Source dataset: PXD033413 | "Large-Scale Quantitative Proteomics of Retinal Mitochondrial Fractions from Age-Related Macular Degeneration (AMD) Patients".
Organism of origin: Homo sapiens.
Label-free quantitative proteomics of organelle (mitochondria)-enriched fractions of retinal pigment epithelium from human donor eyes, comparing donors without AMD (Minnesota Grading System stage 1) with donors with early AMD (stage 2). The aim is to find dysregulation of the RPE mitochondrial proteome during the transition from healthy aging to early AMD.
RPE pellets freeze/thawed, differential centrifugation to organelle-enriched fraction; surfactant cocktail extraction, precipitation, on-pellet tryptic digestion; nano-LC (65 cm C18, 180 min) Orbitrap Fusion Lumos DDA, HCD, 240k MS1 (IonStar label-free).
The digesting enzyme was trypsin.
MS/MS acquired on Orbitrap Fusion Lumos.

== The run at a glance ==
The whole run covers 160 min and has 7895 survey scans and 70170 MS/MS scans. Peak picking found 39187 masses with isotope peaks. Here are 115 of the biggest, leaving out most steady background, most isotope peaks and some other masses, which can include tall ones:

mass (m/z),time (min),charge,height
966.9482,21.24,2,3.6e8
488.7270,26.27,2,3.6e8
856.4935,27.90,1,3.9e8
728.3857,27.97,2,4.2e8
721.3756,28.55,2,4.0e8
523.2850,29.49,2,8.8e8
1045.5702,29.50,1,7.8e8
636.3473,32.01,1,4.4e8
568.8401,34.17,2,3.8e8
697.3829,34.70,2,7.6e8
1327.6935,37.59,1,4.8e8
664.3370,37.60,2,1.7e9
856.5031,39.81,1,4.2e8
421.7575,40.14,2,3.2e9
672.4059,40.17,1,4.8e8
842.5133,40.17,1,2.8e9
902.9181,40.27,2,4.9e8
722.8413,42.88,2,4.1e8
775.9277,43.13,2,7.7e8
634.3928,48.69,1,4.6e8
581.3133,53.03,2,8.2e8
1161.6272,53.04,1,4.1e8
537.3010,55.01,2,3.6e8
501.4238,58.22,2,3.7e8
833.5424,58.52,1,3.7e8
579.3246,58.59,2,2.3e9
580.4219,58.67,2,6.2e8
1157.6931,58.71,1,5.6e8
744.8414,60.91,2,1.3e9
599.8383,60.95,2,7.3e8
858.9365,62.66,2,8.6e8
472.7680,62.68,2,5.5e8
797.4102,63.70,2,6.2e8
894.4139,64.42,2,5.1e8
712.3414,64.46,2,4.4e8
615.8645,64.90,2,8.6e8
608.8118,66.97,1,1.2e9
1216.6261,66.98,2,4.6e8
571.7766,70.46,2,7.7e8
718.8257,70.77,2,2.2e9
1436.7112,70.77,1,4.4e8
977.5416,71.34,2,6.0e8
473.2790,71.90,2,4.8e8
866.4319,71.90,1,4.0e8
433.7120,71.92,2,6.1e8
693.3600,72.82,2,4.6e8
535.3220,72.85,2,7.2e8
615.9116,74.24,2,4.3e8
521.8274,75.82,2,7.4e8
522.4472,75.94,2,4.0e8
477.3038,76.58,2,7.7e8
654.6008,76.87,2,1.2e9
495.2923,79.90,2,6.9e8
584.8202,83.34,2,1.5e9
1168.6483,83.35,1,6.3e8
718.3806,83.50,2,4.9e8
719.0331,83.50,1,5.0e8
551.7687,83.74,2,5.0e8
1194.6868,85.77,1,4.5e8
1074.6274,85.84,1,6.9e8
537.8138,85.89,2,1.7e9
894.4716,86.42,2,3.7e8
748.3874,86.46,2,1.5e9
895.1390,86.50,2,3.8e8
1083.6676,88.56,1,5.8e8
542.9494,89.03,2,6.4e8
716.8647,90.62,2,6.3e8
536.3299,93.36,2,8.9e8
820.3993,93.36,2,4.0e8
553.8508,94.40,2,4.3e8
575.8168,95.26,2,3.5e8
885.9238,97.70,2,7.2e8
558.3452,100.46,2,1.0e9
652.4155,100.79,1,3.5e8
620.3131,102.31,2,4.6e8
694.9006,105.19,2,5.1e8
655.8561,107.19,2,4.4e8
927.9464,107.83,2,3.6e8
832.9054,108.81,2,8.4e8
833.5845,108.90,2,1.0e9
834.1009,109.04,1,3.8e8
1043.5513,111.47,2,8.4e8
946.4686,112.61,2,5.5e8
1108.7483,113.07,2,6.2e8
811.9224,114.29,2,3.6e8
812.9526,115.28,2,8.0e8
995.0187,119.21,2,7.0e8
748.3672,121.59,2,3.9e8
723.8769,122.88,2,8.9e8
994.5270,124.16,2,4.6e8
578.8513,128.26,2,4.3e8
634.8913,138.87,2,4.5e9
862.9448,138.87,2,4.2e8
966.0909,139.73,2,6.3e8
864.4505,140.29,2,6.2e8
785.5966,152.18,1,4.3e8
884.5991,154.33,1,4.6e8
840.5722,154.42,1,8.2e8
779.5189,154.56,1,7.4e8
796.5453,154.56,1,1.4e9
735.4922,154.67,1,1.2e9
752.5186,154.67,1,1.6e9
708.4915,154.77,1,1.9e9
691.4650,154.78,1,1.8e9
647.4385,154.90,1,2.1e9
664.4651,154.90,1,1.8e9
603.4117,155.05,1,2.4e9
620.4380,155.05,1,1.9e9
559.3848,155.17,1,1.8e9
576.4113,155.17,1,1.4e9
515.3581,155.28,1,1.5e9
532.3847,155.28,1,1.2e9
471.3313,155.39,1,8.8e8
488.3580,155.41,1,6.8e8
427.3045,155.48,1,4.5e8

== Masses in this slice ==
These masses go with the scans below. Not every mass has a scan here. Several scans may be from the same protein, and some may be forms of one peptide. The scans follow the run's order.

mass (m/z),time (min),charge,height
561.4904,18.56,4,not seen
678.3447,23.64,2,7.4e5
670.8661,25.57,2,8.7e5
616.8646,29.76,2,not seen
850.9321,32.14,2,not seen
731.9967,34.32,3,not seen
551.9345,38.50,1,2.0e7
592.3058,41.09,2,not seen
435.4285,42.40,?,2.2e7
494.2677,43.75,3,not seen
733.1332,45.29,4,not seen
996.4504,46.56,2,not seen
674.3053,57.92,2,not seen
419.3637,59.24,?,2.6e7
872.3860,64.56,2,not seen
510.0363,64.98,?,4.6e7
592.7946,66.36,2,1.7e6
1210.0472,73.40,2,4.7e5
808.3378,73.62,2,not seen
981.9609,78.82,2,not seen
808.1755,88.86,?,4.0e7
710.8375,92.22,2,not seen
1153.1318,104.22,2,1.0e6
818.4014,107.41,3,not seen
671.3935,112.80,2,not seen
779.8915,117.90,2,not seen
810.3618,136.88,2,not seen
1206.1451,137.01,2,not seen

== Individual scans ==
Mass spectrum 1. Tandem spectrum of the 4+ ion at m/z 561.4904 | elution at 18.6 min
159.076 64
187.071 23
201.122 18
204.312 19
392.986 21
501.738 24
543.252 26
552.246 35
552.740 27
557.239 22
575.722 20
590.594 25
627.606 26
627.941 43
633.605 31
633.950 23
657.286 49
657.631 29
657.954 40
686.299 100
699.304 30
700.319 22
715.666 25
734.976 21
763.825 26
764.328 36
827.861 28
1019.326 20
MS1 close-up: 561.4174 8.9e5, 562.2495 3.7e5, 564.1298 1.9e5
Peak identities:
- 501.738: y9(2+)
- 699.304: y12(2+) +HEE
- 763.825: y13(2+) +E
- 827.861: y14(2+) +K
- 552.246: y14(3+)
- 590.594: y15(3+) +D
- 633.605: y16(3+) +E
- 657.286: y17(3+) +A
- 686.299: y18(3+) +S
- 187.071: b2 +GE
- 159.076: a2
- 557.239: p-NH3(4+)
- 764.328: y13(2+) M+1
Suggested sequence: GESAEDKEHEEGRDSEEGPR (prob. 90%)

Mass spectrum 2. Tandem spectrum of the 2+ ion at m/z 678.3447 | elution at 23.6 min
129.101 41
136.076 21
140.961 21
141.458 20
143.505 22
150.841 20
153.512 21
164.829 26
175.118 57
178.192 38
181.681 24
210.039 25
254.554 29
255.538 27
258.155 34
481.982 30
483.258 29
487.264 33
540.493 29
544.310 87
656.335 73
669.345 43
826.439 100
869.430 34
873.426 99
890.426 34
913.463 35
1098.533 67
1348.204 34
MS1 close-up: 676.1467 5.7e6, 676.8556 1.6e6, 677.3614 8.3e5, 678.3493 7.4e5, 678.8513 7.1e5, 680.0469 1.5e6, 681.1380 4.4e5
Peak identities:
- 175.118: y1 +R
- 487.264: y4 +PQS
- 873.426: y8
- 1098.533: y11 +GPA
- 258.155: b2 +TR
- 869.430: b9
- 669.345: p-H2O(2+)
Suggested sequence: TRGPAPSAMPQSR (prob. 90%)

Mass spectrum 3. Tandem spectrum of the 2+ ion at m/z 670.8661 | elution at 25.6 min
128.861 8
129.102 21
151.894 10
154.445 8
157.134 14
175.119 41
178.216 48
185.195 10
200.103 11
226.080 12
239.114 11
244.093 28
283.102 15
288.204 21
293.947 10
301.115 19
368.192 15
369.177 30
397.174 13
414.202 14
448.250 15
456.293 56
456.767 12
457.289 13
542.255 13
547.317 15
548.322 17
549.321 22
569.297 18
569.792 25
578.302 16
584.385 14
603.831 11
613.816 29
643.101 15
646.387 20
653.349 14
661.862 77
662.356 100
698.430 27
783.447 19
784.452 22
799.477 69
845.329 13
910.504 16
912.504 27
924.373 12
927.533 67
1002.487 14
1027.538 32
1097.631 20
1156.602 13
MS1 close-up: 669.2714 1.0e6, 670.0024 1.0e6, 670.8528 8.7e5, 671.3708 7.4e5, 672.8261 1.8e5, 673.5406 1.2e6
Peak identities:
- 175.119: y1 +R
- 288.204: y2 +L
- 456.293: y4 +PA
- 584.385: y5 +K
- 698.430: y6 +N
- 799.477: y7 +T
- 927.533: y8 +Q
- 1097.631: y10 +GI
- 549.321: y10(2+)
- 244.093: b2 +QN(deam)
- 301.115: b3 +G
- 414.202: b4 +I
- 542.255: b5 +Q
- 910.504: y8-NH3
- 226.080: b2-H2O
- 283.102: b3-H2O
- 397.174: b4-NH3
- 661.862: p-H2O(2+)
- 662.356: p-NH3(2+)
Suggested sequence: QN(deam)GIQTNKPALR (prob. 98%)

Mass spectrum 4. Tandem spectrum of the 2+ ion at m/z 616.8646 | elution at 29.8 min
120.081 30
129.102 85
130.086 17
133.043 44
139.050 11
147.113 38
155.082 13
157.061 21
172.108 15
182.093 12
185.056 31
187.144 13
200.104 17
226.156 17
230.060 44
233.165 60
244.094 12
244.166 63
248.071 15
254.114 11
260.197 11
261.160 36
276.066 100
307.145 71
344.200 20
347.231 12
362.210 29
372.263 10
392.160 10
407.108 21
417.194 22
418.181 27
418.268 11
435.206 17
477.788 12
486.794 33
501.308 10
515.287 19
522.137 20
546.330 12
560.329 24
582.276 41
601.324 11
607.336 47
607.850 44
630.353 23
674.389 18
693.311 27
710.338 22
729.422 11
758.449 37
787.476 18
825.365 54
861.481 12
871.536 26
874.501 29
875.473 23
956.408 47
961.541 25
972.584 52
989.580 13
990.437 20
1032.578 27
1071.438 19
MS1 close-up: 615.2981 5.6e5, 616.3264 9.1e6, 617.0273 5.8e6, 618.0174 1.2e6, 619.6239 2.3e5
Peak identities:
- 147.113: y1 +K
- 244.166: y2 +P
- 372.263: y3 +K
- 501.308: y4 +E
- 630.353: y5 +E
- 758.449: y6 +K
- 871.536: y7 +L
- 972.584: y8 +T
- 486.794: y8(2+)
- 560.329: y9(2+) +F
- 261.160: b2 +LF
- 362.210: b3 +T
- 861.481: b7
- 989.580: b8 +K
- 129.102: y1-H2O
- 130.086: y1-NH3
- 226.156: y2-H2O
- 477.788: y8-H2O(2+)
- 344.200: b3-H2O
- 233.165: a2
- 515.287: internal KEEK
- 120.081: imm(F)
Suggested sequence: LFTLKEEKPK (prob. 99%)
Probable co-eluting peptide: C(cam)DMDQFQC(cam)K [z=2] - b2 276.066, y2 307.145, b3 407.108, y3 435.206, b4 522.137, y4 582.276, y5 710.338, y6 825.365, y7 956.408, y8 1071.438

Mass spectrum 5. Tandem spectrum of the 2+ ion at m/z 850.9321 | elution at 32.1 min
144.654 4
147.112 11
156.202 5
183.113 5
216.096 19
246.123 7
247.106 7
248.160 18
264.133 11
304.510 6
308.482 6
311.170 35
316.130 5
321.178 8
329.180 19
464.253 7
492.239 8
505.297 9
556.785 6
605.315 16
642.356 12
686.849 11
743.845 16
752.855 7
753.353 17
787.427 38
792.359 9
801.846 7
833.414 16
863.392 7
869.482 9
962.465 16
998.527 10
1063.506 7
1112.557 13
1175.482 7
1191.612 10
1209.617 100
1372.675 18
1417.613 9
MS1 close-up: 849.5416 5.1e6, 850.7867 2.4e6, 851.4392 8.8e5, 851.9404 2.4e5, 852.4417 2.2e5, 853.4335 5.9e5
Peak identities:
- 147.112: y1 +K
- 248.160: y2 +T
- 505.297: y5 +SAV
- 642.356: y6 +H
- 869.482: y8 +NL
- 998.527: y9 +E
- 1112.557: y10 +N
- 556.785: y10(2+)
- 1209.617: y11 +P
- 605.315: y11(2+)
- 1372.675: y12 +Y
- 686.849: y12(2+)
- 329.180: b3 +LSQ
- 492.239: b4 +Y
- 1191.612: y11-H2O
- 183.113: b2-H2O
- 311.170: b3-H2O
- 464.253: a4
- 216.096: internal SQ
Suggested sequence: LSQYPNENLHSAVTK (prob. 99%)

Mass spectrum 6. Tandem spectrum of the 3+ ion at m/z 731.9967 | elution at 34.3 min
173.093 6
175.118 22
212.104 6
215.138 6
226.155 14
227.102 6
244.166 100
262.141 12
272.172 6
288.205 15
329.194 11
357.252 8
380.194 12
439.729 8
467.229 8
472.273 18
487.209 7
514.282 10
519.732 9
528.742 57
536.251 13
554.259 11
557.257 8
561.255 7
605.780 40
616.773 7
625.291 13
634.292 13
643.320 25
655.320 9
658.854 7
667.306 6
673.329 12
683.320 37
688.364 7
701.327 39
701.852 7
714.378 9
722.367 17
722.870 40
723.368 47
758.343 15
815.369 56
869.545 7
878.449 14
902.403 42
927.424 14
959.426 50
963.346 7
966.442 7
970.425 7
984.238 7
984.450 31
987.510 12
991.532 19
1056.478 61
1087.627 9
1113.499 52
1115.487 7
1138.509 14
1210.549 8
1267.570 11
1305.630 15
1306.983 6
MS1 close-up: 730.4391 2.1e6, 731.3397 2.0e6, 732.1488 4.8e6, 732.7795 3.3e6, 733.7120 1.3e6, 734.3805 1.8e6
Peak identities:
- 175.118: y1 +R
- 272.172: y2 +P
- 329.194: y3 +G
- 514.282: y5 +AN
- 643.320: y6 +E
- 758.343: y7 +D
- 815.369: y8 +G
- 902.403: y9 +S
- 959.426: y10 +G
- 1056.478: y11 +P
- 528.742: y11(2+)
- 1113.499: y12 +G
- 557.257: y12(2+)
- 1210.549: y13 +P
- 605.780: y13(2+)
- 1267.570: y14 +G
- 634.292: y14(2+)
- 380.194: b3 +LEH
- 467.229: b4 +S
- 554.259: b5 +S
- 701.327: b6 +F
- 927.424: b8 +PE
- 984.450: b9 +G
- 1138.509: b11 +PG
- 519.732: y11-H2O(2+)
- 625.291: y14-H2O(2+)
- 536.251: b5-H2O
- 683.320: b6-H2O
- 966.442: b9-H2O
- 215.138: a2
- 673.329: a6
- 212.104: internal GPG
- 227.102: internal PE
Suggested sequence: LEHSSFPEGPGPGSGDEANGPR (prob. 99%)

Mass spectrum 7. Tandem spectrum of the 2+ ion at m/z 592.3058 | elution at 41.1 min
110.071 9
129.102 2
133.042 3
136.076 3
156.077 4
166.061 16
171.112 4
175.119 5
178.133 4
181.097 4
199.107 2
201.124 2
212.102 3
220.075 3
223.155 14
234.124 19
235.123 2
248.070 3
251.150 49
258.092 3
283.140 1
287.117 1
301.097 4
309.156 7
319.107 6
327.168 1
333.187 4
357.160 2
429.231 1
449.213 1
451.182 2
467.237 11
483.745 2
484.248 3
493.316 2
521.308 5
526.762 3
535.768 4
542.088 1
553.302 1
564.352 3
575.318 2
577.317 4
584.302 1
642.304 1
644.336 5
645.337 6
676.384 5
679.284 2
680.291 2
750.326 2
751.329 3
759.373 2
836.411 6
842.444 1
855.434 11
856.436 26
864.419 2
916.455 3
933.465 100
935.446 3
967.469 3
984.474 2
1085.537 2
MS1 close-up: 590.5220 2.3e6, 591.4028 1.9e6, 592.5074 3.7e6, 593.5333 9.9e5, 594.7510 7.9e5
Peak identities:
- 175.119: y1 +R
- 577.317: y5
- 676.384: y6 +V
- 836.411: y7 +C(cam)
- 933.465: y8 +P
- 467.237: y8(2+)
- 535.768: y9(2+) +H
- 251.150: b2 +LH
- 916.455: y8-NH3
- 526.762: y9-H2O(2+)
- 223.155: a2
- 201.124: internal SL
- 258.092: internal PC(cam)
- 357.160: internal PC(cam)V
- 110.071: imm(H)
- 133.042: imm(C(cam))
Suggested sequence: LHPC(cam)VMASLR (prob. 99%)

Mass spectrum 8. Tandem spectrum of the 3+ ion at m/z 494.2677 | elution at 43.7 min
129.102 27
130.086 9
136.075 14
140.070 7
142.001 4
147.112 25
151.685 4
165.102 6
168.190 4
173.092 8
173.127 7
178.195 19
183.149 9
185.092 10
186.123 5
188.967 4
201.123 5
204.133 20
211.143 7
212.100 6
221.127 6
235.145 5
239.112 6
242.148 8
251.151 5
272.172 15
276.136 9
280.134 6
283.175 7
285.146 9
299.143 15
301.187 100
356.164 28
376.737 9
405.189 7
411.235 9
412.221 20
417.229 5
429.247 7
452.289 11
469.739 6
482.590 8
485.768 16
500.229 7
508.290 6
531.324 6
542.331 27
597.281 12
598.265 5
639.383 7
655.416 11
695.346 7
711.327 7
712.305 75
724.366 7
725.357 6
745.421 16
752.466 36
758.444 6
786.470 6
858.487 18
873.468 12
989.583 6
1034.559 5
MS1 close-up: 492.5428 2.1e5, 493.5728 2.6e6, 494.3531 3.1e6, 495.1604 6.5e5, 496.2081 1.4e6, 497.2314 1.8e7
Peak identities:
- 147.112: y1 +K
- 204.133: y2 +G
- 301.187: y3 +P
- 429.247: y4 +Q
- 542.331: y5 +L
- 655.416: y6 +L
- 752.466: y7 +P
- 376.737: y7(2+)
- 129.102: y1-H2O
- 130.086: y1-NH3
- 186.123: y2-H2O
- 283.175: y3-H2O
- 411.235: y4-H2O
- 412.221: y4-NH3
- 212.100: b2-H2O
- 597.281: b5-H2O
- 598.265: b5-NH3
- 299.143: b5-H2O(2+)
- 711.327: b6-H2O
- 712.305: b6-NH3
- 356.164: b6-H2O(2+)
- 405.189: b7-NH3(2+)
- 183.149: internal PL-CO
- 211.143: internal PL
- 239.112: internal TH
- 242.148: internal LQ
- 452.289: internal PLLQ
Suggested sequence: QTFTHNPLLQPGK (prob. 99%)

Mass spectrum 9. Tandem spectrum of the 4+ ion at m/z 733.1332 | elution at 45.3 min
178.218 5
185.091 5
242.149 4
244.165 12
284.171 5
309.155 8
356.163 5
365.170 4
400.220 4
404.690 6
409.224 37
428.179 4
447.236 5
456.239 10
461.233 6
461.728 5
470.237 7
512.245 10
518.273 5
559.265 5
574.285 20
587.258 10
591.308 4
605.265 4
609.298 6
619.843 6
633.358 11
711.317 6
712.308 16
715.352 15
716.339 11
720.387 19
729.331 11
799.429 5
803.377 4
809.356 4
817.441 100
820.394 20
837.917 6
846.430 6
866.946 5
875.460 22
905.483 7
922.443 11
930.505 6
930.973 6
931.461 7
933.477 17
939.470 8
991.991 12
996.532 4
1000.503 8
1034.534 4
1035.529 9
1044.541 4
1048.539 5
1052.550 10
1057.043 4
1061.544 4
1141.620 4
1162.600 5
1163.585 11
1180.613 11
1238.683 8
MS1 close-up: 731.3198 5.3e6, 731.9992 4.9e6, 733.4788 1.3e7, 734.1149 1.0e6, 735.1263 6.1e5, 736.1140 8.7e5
Peak identities:
- 244.165: y2 +PK
- 633.358: y6
- 720.387: y7 +S
- 817.441: y8 +P
- 409.224: y8(2+)
- 1141.620: y11 +PNI
- 1238.683: y12 +P
- 619.843: y12(2+)
- 875.460: y17(2+)
- 729.331: b6
- 365.170: b6(2+)
- 939.470: b8 +PL
- 470.237: b8(2+)
- 1052.550: b9 +L
- 1180.613: b10 +Q
- 846.430: b15(2+)
- 1000.503: b18(2+) +PPN
- 1057.043: b19(2+) +I
- 799.429: y8-H2O
- 400.220: y8-H2O(2+)
- 866.946: y17-NH3(2+)
- 930.973: y18-NH3(2+)
- 711.317: b6-H2O
- 712.308: b6-NH3
- 356.163: b6-H2O(2+)
- 809.356: b7-NH3
- 404.690: b7-H2O(2+)
- 922.443: b8-NH3
- 461.233: b8-H2O(2+)
- 461.728: b8-NH3(2+)
- 1034.534: b9-H2O
- 1035.529: b9-NH3
- 1162.600: b10-H2O
- 1163.585: b10-NH3
- 837.917: b15-NH3(2+)
- 991.991: b18-NH3(2+)
- 1048.539: b19-NH3(2+)
- 185.091: internal PS
- 242.149: internal LQ
- 309.155: internal NPP
- 512.245: internal PGKDN
- 574.285: internal PSSSSK
- 609.298: internal PGKDNP
Suggested sequence: QTFTHNPLLQPGKDNPPNIPSSSSKPK (prob. 90%)

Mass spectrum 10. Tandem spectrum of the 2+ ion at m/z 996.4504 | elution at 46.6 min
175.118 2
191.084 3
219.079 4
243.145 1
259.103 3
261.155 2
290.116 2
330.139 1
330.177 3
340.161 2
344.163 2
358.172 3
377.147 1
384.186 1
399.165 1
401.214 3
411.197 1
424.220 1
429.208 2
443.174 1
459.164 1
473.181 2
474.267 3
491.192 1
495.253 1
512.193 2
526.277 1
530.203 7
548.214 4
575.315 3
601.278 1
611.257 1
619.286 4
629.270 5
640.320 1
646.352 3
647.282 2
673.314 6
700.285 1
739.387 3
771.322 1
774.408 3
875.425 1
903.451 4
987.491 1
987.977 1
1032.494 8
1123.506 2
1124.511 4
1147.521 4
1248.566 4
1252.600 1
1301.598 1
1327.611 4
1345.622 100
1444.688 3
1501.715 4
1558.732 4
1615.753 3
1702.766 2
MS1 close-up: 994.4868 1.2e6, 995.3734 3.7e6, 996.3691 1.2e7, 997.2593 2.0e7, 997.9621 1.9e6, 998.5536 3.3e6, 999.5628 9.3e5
Peak identities:
- 175.118: y1 +R
- 474.267: y4 +GLE
- 575.315: y5 +T
- 646.352: y6 +A
- 774.408: y7 +Q
- 903.451: y8 +E
- 1032.494: y9 +E
- 1147.521: y10 +D
- 1248.566: y11 +T
- 1345.622: y12 +P
- 673.314: y12(2+)
- 1444.688: y13 +V
- 1501.715: y14 +G
- 1558.732: y15 +G
- 1615.753: y16 +G
- 219.079: b2 +SM
- 290.116: b3 +A
- 377.147: b4 +S
- 491.192: b6 +GG
- 548.214: b7 +G
- 647.282: b8 +V
- 1327.611: y12-H2O
- 473.181: b6-H2O
- 530.203: b7-H2O
- 629.270: b8-H2O
- 191.084: a2
- 619.286: a8
- 259.103: internal SGGG
- 358.172: internal QATG
- 443.174: internal PTDE
Suggested sequence: SMASGGGVPTDEEQATGLER (prob. 99%)

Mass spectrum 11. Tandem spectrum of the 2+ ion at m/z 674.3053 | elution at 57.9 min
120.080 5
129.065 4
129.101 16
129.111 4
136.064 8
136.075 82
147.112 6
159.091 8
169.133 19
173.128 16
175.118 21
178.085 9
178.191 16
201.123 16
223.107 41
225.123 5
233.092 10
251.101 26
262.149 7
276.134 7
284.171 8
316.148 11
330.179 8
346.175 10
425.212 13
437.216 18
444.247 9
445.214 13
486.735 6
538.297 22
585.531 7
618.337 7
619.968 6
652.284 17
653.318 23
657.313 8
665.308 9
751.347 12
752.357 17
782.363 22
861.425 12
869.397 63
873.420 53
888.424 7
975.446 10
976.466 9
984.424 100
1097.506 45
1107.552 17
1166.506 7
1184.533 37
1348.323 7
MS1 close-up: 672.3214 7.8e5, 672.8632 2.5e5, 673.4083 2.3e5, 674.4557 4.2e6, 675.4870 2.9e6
Peak identities:
- 175.118: y1 +R
- 262.149: y2 +S
- 425.212: y3 +Y
- 538.297: y4 +L
- 653.318: y5 +D
- 782.363: y6 +E
- 869.397: y7 +S
- 984.424: y8 +D
- 1097.506: y9 +L
- 1184.533: y10 +S
- 251.101: b2 +YS
- 233.092: b2-H2O
- 346.175: b3-H2O
- 223.107: a2
- 173.128: internal SL-CO
- 201.123: internal SL
- 316.148: internal SLD
- 129.111: imm(R)
- 136.075: imm(Y)
Suggested sequence: YSLDSEDLYSR (prob. 99%)

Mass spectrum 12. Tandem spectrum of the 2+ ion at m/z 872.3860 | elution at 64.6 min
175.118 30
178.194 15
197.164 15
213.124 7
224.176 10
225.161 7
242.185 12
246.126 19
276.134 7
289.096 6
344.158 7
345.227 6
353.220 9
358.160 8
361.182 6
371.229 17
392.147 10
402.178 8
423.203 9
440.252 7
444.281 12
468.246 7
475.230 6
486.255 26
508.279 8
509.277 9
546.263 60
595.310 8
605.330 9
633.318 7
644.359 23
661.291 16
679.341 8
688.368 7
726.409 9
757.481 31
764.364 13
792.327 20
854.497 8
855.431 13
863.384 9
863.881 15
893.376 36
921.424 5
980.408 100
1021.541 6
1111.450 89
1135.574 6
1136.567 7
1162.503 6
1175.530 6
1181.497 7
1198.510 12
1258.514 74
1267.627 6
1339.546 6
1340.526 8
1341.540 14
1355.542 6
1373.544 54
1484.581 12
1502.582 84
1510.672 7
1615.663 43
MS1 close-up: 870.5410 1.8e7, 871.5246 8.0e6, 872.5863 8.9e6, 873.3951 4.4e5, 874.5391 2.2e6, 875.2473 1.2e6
Peak identities:
- 175.118: y1 +R
- 361.182: y3 +GE
- 475.230: y4 +N
- 546.263: y5 +A
- 661.291: y6 +D
- 792.327: y7 +M
- 893.376: y8 +T
- 980.408: y9 +S
- 1111.450: y10 +M
- 1258.514: y11 +F
- 1373.544: y12 +D
- 1502.582: y13 +E
- 1615.663: y14 +L
- 242.185: b2 +KL
- 371.229: b3 +E
- 486.255: b4 +D
- 633.318: b5 +F
- 764.364: b6 +M
- 1198.510: b10
- 344.158: y3-NH3
- 1355.542: y12-H2O
- 1484.581: y13-H2O
- 224.176: b2-H2O
- 225.161: b2-NH3
- 353.220: b3-H2O
- 468.246: b4-H2O
- 1181.497: b10-NH3
- 605.330: a5
- 863.384: p-H2O(2+)
- 863.881: p-NH3(2+)
- 358.160: internal LED
- 392.147: internal EDF
Suggested sequence: KLEDFMSTMDANGER (prob. 99%)

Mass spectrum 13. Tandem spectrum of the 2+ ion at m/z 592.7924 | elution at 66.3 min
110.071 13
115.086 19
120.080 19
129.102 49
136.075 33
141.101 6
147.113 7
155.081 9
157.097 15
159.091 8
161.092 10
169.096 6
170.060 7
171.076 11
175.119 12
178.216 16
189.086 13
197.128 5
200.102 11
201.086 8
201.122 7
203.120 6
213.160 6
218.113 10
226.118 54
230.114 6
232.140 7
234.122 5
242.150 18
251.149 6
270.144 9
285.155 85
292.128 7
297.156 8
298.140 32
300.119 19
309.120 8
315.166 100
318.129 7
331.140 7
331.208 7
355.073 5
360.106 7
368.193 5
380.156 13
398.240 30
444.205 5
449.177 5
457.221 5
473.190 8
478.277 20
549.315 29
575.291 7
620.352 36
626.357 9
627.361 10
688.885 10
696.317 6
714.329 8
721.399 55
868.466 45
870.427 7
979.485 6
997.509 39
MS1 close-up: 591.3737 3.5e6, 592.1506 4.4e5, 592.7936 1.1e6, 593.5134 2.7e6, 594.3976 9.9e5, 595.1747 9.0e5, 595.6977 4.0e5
Peak identities:
- 218.113: y2 +QA
- 315.166: y3 +P
- 444.205: y4 +E
- 157.097: b2 +GV
- 285.155: b3 +Q
- 398.240: b4 +I
- 626.357: b6 +ID
- 870.427: b8 +DE
- 200.102: y2-H2O
- 201.086: y2-NH3
- 297.156: y3-H2O
- 298.140: y3-NH3
- 129.102: a2
- 360.106: internal DDE
- 473.190: internal IDDE
Suggested sequence: GVQIIDDEPQA (prob. 99%)

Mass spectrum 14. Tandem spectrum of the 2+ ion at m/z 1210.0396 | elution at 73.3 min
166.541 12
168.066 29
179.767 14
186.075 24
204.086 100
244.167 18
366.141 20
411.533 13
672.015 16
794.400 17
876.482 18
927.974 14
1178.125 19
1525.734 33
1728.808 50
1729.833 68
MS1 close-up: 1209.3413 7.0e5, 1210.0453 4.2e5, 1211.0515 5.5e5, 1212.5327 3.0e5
Peak identities: none
Suggested sequence: unassigned

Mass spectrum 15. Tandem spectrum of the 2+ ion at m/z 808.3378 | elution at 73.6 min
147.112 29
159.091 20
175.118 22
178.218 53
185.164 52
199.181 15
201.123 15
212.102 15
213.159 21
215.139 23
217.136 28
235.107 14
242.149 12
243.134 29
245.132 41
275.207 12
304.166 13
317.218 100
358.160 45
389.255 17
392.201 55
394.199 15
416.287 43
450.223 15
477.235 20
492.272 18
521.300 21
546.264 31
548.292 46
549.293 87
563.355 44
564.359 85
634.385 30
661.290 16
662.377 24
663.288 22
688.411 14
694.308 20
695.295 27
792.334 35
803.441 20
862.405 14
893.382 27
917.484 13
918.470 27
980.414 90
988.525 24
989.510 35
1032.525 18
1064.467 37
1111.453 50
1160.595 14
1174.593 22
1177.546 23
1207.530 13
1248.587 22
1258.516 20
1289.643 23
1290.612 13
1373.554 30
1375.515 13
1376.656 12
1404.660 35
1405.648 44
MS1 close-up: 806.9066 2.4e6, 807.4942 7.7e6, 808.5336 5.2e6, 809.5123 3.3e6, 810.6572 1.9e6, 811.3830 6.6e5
Against scan 12, the neutral mass is about 128.10 Da lighter. The peaks in common include scan 12's y5, y6, y7, y8, y9, y10, y11 and y12. Shifted by that mass: scan 12's b3 to 243.134 (b2 here), b4 to 358.160 (b3 here).
Peak identities:
- 175.118: y1 +R
- 304.166: y2 +E
- 546.264: y5 +ANG
- 661.290: y6 +D
- 792.334: y7 +M
- 893.382: y8 +T
- 980.414: y9 +S
- 1111.453: y10 +M
- 1258.516: y11 +F
- 1373.554: y12 +D
- 243.134: b2 +LE
- 358.160: b3 +D
- 215.139: a2
Suggested sequence: LEDFMSTMDANGER (prob. 99%)

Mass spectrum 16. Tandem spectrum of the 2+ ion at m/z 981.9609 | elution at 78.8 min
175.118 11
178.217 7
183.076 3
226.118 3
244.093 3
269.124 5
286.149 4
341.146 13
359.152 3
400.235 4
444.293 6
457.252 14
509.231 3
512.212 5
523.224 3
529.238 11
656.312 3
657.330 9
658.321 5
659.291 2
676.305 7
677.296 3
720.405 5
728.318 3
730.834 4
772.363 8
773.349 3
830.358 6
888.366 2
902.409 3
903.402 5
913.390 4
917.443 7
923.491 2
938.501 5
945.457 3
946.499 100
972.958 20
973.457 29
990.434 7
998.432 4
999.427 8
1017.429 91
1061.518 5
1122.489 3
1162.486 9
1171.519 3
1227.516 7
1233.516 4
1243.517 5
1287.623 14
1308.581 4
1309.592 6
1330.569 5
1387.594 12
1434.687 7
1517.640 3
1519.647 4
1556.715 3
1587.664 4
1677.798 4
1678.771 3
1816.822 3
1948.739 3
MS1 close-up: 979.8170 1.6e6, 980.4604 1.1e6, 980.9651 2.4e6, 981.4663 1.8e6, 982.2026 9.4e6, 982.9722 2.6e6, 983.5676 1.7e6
Peak identities:
- 175.118: y1 +R
- 444.293: y4 +AVV
- 720.405: y6 +FE
- 946.499: y8 +PE
- 1061.518: y9 +D
- 1287.623: y11 +PE
- 1434.687: y12 +F
- 1677.798: y14 +NE
- 917.443: y15(2+) +R
- 286.149: b2 +ER
- 529.238: b4 +NE
- 676.305: b5 +F
- 773.349: b6 +P
- 902.409: b7 +E
- 1017.429: b8 +D
- 1243.517: b10 +PE
- 1519.647: b12 +FE
- 269.124: b2-NH3
- 512.212: b4-NH3
- 999.427: b8-H2O
- 972.958: p-H2O(2+)
- 973.457: p-NH3(2+)
- 244.093: internal NE
Suggested sequence: ERNEFPEDPEFEAVVR (prob. 99%)

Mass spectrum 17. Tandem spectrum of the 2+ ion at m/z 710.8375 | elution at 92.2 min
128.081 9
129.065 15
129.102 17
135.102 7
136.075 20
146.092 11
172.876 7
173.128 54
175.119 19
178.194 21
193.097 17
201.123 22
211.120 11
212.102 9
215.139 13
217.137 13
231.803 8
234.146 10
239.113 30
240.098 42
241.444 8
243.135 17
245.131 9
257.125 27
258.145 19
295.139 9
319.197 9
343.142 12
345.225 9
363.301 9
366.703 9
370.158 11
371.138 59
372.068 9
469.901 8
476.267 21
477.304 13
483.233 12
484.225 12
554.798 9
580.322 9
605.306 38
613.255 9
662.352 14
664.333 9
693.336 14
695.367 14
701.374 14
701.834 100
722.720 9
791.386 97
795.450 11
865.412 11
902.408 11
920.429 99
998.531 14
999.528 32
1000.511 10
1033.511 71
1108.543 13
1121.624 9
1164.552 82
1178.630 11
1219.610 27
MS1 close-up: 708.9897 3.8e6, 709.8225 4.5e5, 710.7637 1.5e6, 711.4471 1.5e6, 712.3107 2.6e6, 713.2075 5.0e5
Peak identities:
- 175.119: y1 +R
- 345.225: y3 +AV
- 476.267: y4 +M
- 605.306: y5 +E
- 791.386: y6 +W
- 920.429: y7 +E
- 1033.511: y8 +L
- 1164.552: y9 +M
- 257.125: b2 +QQ
- 239.113: b2-H2O
- 240.098: b2-NH3
- 370.158: b3-H2O
- 371.138: b3-NH3
- 483.233: b4-H2O
- 484.225: b4-NH3
- 701.834: p-H2O(2+)
- 215.139: internal LE-CO
- 217.137: internal ML-CO
- 243.135: internal LE
- 245.131: internal ML
Suggested sequence: QQMLEWEMAVR (prob. 99%)

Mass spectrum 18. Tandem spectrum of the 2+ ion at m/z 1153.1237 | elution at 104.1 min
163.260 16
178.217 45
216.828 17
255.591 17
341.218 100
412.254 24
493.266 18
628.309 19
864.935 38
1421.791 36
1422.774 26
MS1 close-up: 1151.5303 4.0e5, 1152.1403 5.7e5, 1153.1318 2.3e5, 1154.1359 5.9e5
Peak identities:
- 341.218: y3 +PPK
- 412.254: y4 +A
- 1421.791: y13
- 628.309: b6
Suggested sequence: AAVAWEAGKPLSIEEIEVAPPK (prob. 60%); alternatively anything else (prob. 40%)

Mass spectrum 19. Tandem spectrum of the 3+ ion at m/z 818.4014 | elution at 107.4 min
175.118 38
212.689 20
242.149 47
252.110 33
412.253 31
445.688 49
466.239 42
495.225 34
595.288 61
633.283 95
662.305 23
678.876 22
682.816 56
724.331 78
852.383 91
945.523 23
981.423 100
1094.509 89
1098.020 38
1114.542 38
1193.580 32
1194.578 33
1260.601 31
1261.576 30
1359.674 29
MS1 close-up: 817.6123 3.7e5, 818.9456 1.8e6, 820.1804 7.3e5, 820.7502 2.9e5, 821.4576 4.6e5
Peak identities:
- 175.118: y1 +R
- 466.239: y3 +YQ
- 595.288: y4 +E
- 724.331: y5 +E
- 852.383: y6 +Q
- 981.423: y7 +E
- 1094.509: y8 +L
- 1193.580: y9 +V
- 242.149: b2 +LQ
- 1260.601: b10
- 1359.674: b11 +V
- 662.305: y10-NH3(2+)
- 1098.020: y17-NH3(2+)
- 252.110: internal NH
- 1194.578: y9 M+1
Suggested sequence: LQQLFNHTMFVLEQEEYQR (prob. 99%)

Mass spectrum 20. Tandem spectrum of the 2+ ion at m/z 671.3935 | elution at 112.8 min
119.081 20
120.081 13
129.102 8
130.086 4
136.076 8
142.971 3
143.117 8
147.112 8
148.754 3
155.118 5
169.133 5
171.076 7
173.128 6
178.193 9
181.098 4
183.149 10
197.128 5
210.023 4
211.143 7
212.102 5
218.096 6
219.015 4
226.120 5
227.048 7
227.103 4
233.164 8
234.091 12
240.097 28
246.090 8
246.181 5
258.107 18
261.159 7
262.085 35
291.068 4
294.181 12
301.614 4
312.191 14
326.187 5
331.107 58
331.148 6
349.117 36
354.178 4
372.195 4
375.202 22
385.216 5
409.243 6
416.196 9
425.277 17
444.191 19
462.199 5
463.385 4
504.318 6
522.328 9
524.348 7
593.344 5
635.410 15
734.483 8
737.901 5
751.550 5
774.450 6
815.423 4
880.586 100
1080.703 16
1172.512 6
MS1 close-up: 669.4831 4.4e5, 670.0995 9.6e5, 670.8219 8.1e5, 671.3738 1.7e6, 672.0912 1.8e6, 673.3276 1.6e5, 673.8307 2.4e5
Peak identities:
- 147.112: y1 +K
- 246.181: y2 +V
- 880.586: y8
- 1080.703: y10 +SI
- 262.085: b2 +TC(cam)
- 349.117: b3 +S
- 462.199: b4 +I
- 129.102: y1-H2O
- 130.086: y1-NH3
- 331.107: b3-H2O
- 444.191: b4-H2O
- 234.091: a2
- 183.149: internal IP-CO
- 211.143: internal IP
- 294.181: internal IPT-H2O
- 312.191: internal IPT
- 409.243: internal PIPT
- 425.277: internal IPTI
- 522.328: internal PIPTI
- 524.348: internal PTIIV
- 635.410: internal PIPTII
Suggested sequence: TC(cam)SIPIPTIIVK (prob. 90%)

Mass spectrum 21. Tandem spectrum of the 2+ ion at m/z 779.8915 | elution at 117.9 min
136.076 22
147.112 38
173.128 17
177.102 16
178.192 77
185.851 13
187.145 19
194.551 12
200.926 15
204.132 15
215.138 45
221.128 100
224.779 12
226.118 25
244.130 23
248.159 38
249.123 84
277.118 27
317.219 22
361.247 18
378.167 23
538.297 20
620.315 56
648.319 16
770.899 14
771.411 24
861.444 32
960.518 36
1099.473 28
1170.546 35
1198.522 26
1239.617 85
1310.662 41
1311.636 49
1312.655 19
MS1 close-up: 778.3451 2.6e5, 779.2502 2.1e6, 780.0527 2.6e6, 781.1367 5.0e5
Peak identities: none
Suggested sequence: no confident match

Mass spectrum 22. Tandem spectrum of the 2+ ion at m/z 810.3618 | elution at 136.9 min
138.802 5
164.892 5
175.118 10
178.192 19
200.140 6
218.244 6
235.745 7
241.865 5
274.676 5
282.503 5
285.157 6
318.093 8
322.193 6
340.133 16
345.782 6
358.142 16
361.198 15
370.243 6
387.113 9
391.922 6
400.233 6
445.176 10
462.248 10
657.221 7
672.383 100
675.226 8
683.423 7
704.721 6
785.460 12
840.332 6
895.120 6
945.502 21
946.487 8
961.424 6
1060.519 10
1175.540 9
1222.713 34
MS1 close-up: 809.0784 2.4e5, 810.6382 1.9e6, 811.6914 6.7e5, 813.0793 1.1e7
Peak identities:
- 175.118: y1 +R
- 361.198: y2 +W
- 462.248: y3 +T
- 672.383: y5 +PL
- 785.460: y6 +I
- 945.502: y7 +C(cam)
- 1060.519: y8 +D
- 1175.540: y9 +D
- 358.142: b3 +C(pyrocam)TL
- 445.176: b4 +S
- 675.226: b6 +DD
- 340.133: b3-H2O
- 657.221: b6-H2O
- 318.093: internal SDD
Suggested sequence: C(pyrocam)TLSDDC(cam)IPLTWR (prob. 70%); alternatively anything else (prob. 30%)

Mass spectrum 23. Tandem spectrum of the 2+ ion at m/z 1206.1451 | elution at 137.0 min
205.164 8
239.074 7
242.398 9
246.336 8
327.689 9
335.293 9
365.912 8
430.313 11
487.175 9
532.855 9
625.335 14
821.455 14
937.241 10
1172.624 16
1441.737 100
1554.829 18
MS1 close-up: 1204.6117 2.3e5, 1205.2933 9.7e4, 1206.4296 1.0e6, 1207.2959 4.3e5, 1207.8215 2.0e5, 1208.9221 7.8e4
Peak identities:
- 1441.737: b13
- 1554.829: b14 +L
Suggested sequence: LISDNEALVDDKQLDSVKPRR (prob. 60%); alternatively anything else (prob. 40%)

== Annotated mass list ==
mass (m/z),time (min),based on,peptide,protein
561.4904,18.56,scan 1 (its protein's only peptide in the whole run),GESAEDKEHEEGRDSEEGPR,HDGFL2 (rests on one peptide)
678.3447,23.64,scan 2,TRGPAPSAMPQSR,SPTBN2
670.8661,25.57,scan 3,QN(deam)GIQTNKPALR,STX5
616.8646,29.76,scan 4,LFTLKEEKPK,ARL6IP1
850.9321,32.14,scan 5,LSQYPNENLHSAVTK,VWA8
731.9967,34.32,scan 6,LEHSSFPEGPGPGSGDEANGPR,SPTBN2
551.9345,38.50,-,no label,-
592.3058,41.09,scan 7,LHPC(cam)VMASLR,RETSAT
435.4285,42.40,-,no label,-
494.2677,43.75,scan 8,QTFTHNPLLQPGK,OXA1L
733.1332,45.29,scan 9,QTFTHNPLLQPGKDNPPNIPSSSSKPK,OXA1L
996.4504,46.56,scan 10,SMASGGGVPTDEEQATGLER,COX5B
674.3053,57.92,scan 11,YSLDSEDLYSR,SHANK2
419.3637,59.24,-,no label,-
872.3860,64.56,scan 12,KLEDFMSTMDANGER,SPTBN2
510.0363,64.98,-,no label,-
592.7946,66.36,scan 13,GVQIIDDEPQA,RAB21
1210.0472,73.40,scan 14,no label,-
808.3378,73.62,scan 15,LEDFMSTMDANGER,SPTBN2
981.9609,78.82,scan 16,ERNEFPEDPEFEAVVR,PI4K2A
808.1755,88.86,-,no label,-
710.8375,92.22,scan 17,QQMLEWEMAVR,SPTBN2
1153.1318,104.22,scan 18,AAVAWEAGKPLSIEEIEVAPPK (uncertain),"ADH5, if the peptide is right"
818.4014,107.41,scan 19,LQQLFNHTMFVLEQEEYQR,MYH14
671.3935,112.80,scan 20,TC(cam)SIPIPTIIVK,SHANK2
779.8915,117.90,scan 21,no label,-
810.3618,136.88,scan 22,C(pyrocam)TLSDDC(cam)IPLTWR (uncertain),"CD320, if the peptide is right"
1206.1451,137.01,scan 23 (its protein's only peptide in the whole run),LISDNEALVDDKQLDSVKPRR (uncertain),"HIVEP1, if the peptide is right (rests on one peptide)"

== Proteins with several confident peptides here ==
- Scans 2, 6, 12, 15 and 17: 5 peptides of Spectrin beta chain, non-erythrocytic 2 (SPTBN2, O15020). These scans cover residues 1213-1227, 1425-1435, 2158-2179 and 2186-2198 of its 2390 residues.
- Scans 8 and 9: 2 peptides of Mitochondrial inner membrane protein OXA1L (OXA1L, Q15070). These scans cover residues 399-425 of its 435 residues.
- Scans 11 and 20: 2 peptides of SH3 and multiple ankyrin repeat domains protein 2 (SHANK2, Q9UPX8). These scans cover residues 959-969 and 1026-1037 of its 1849 residues.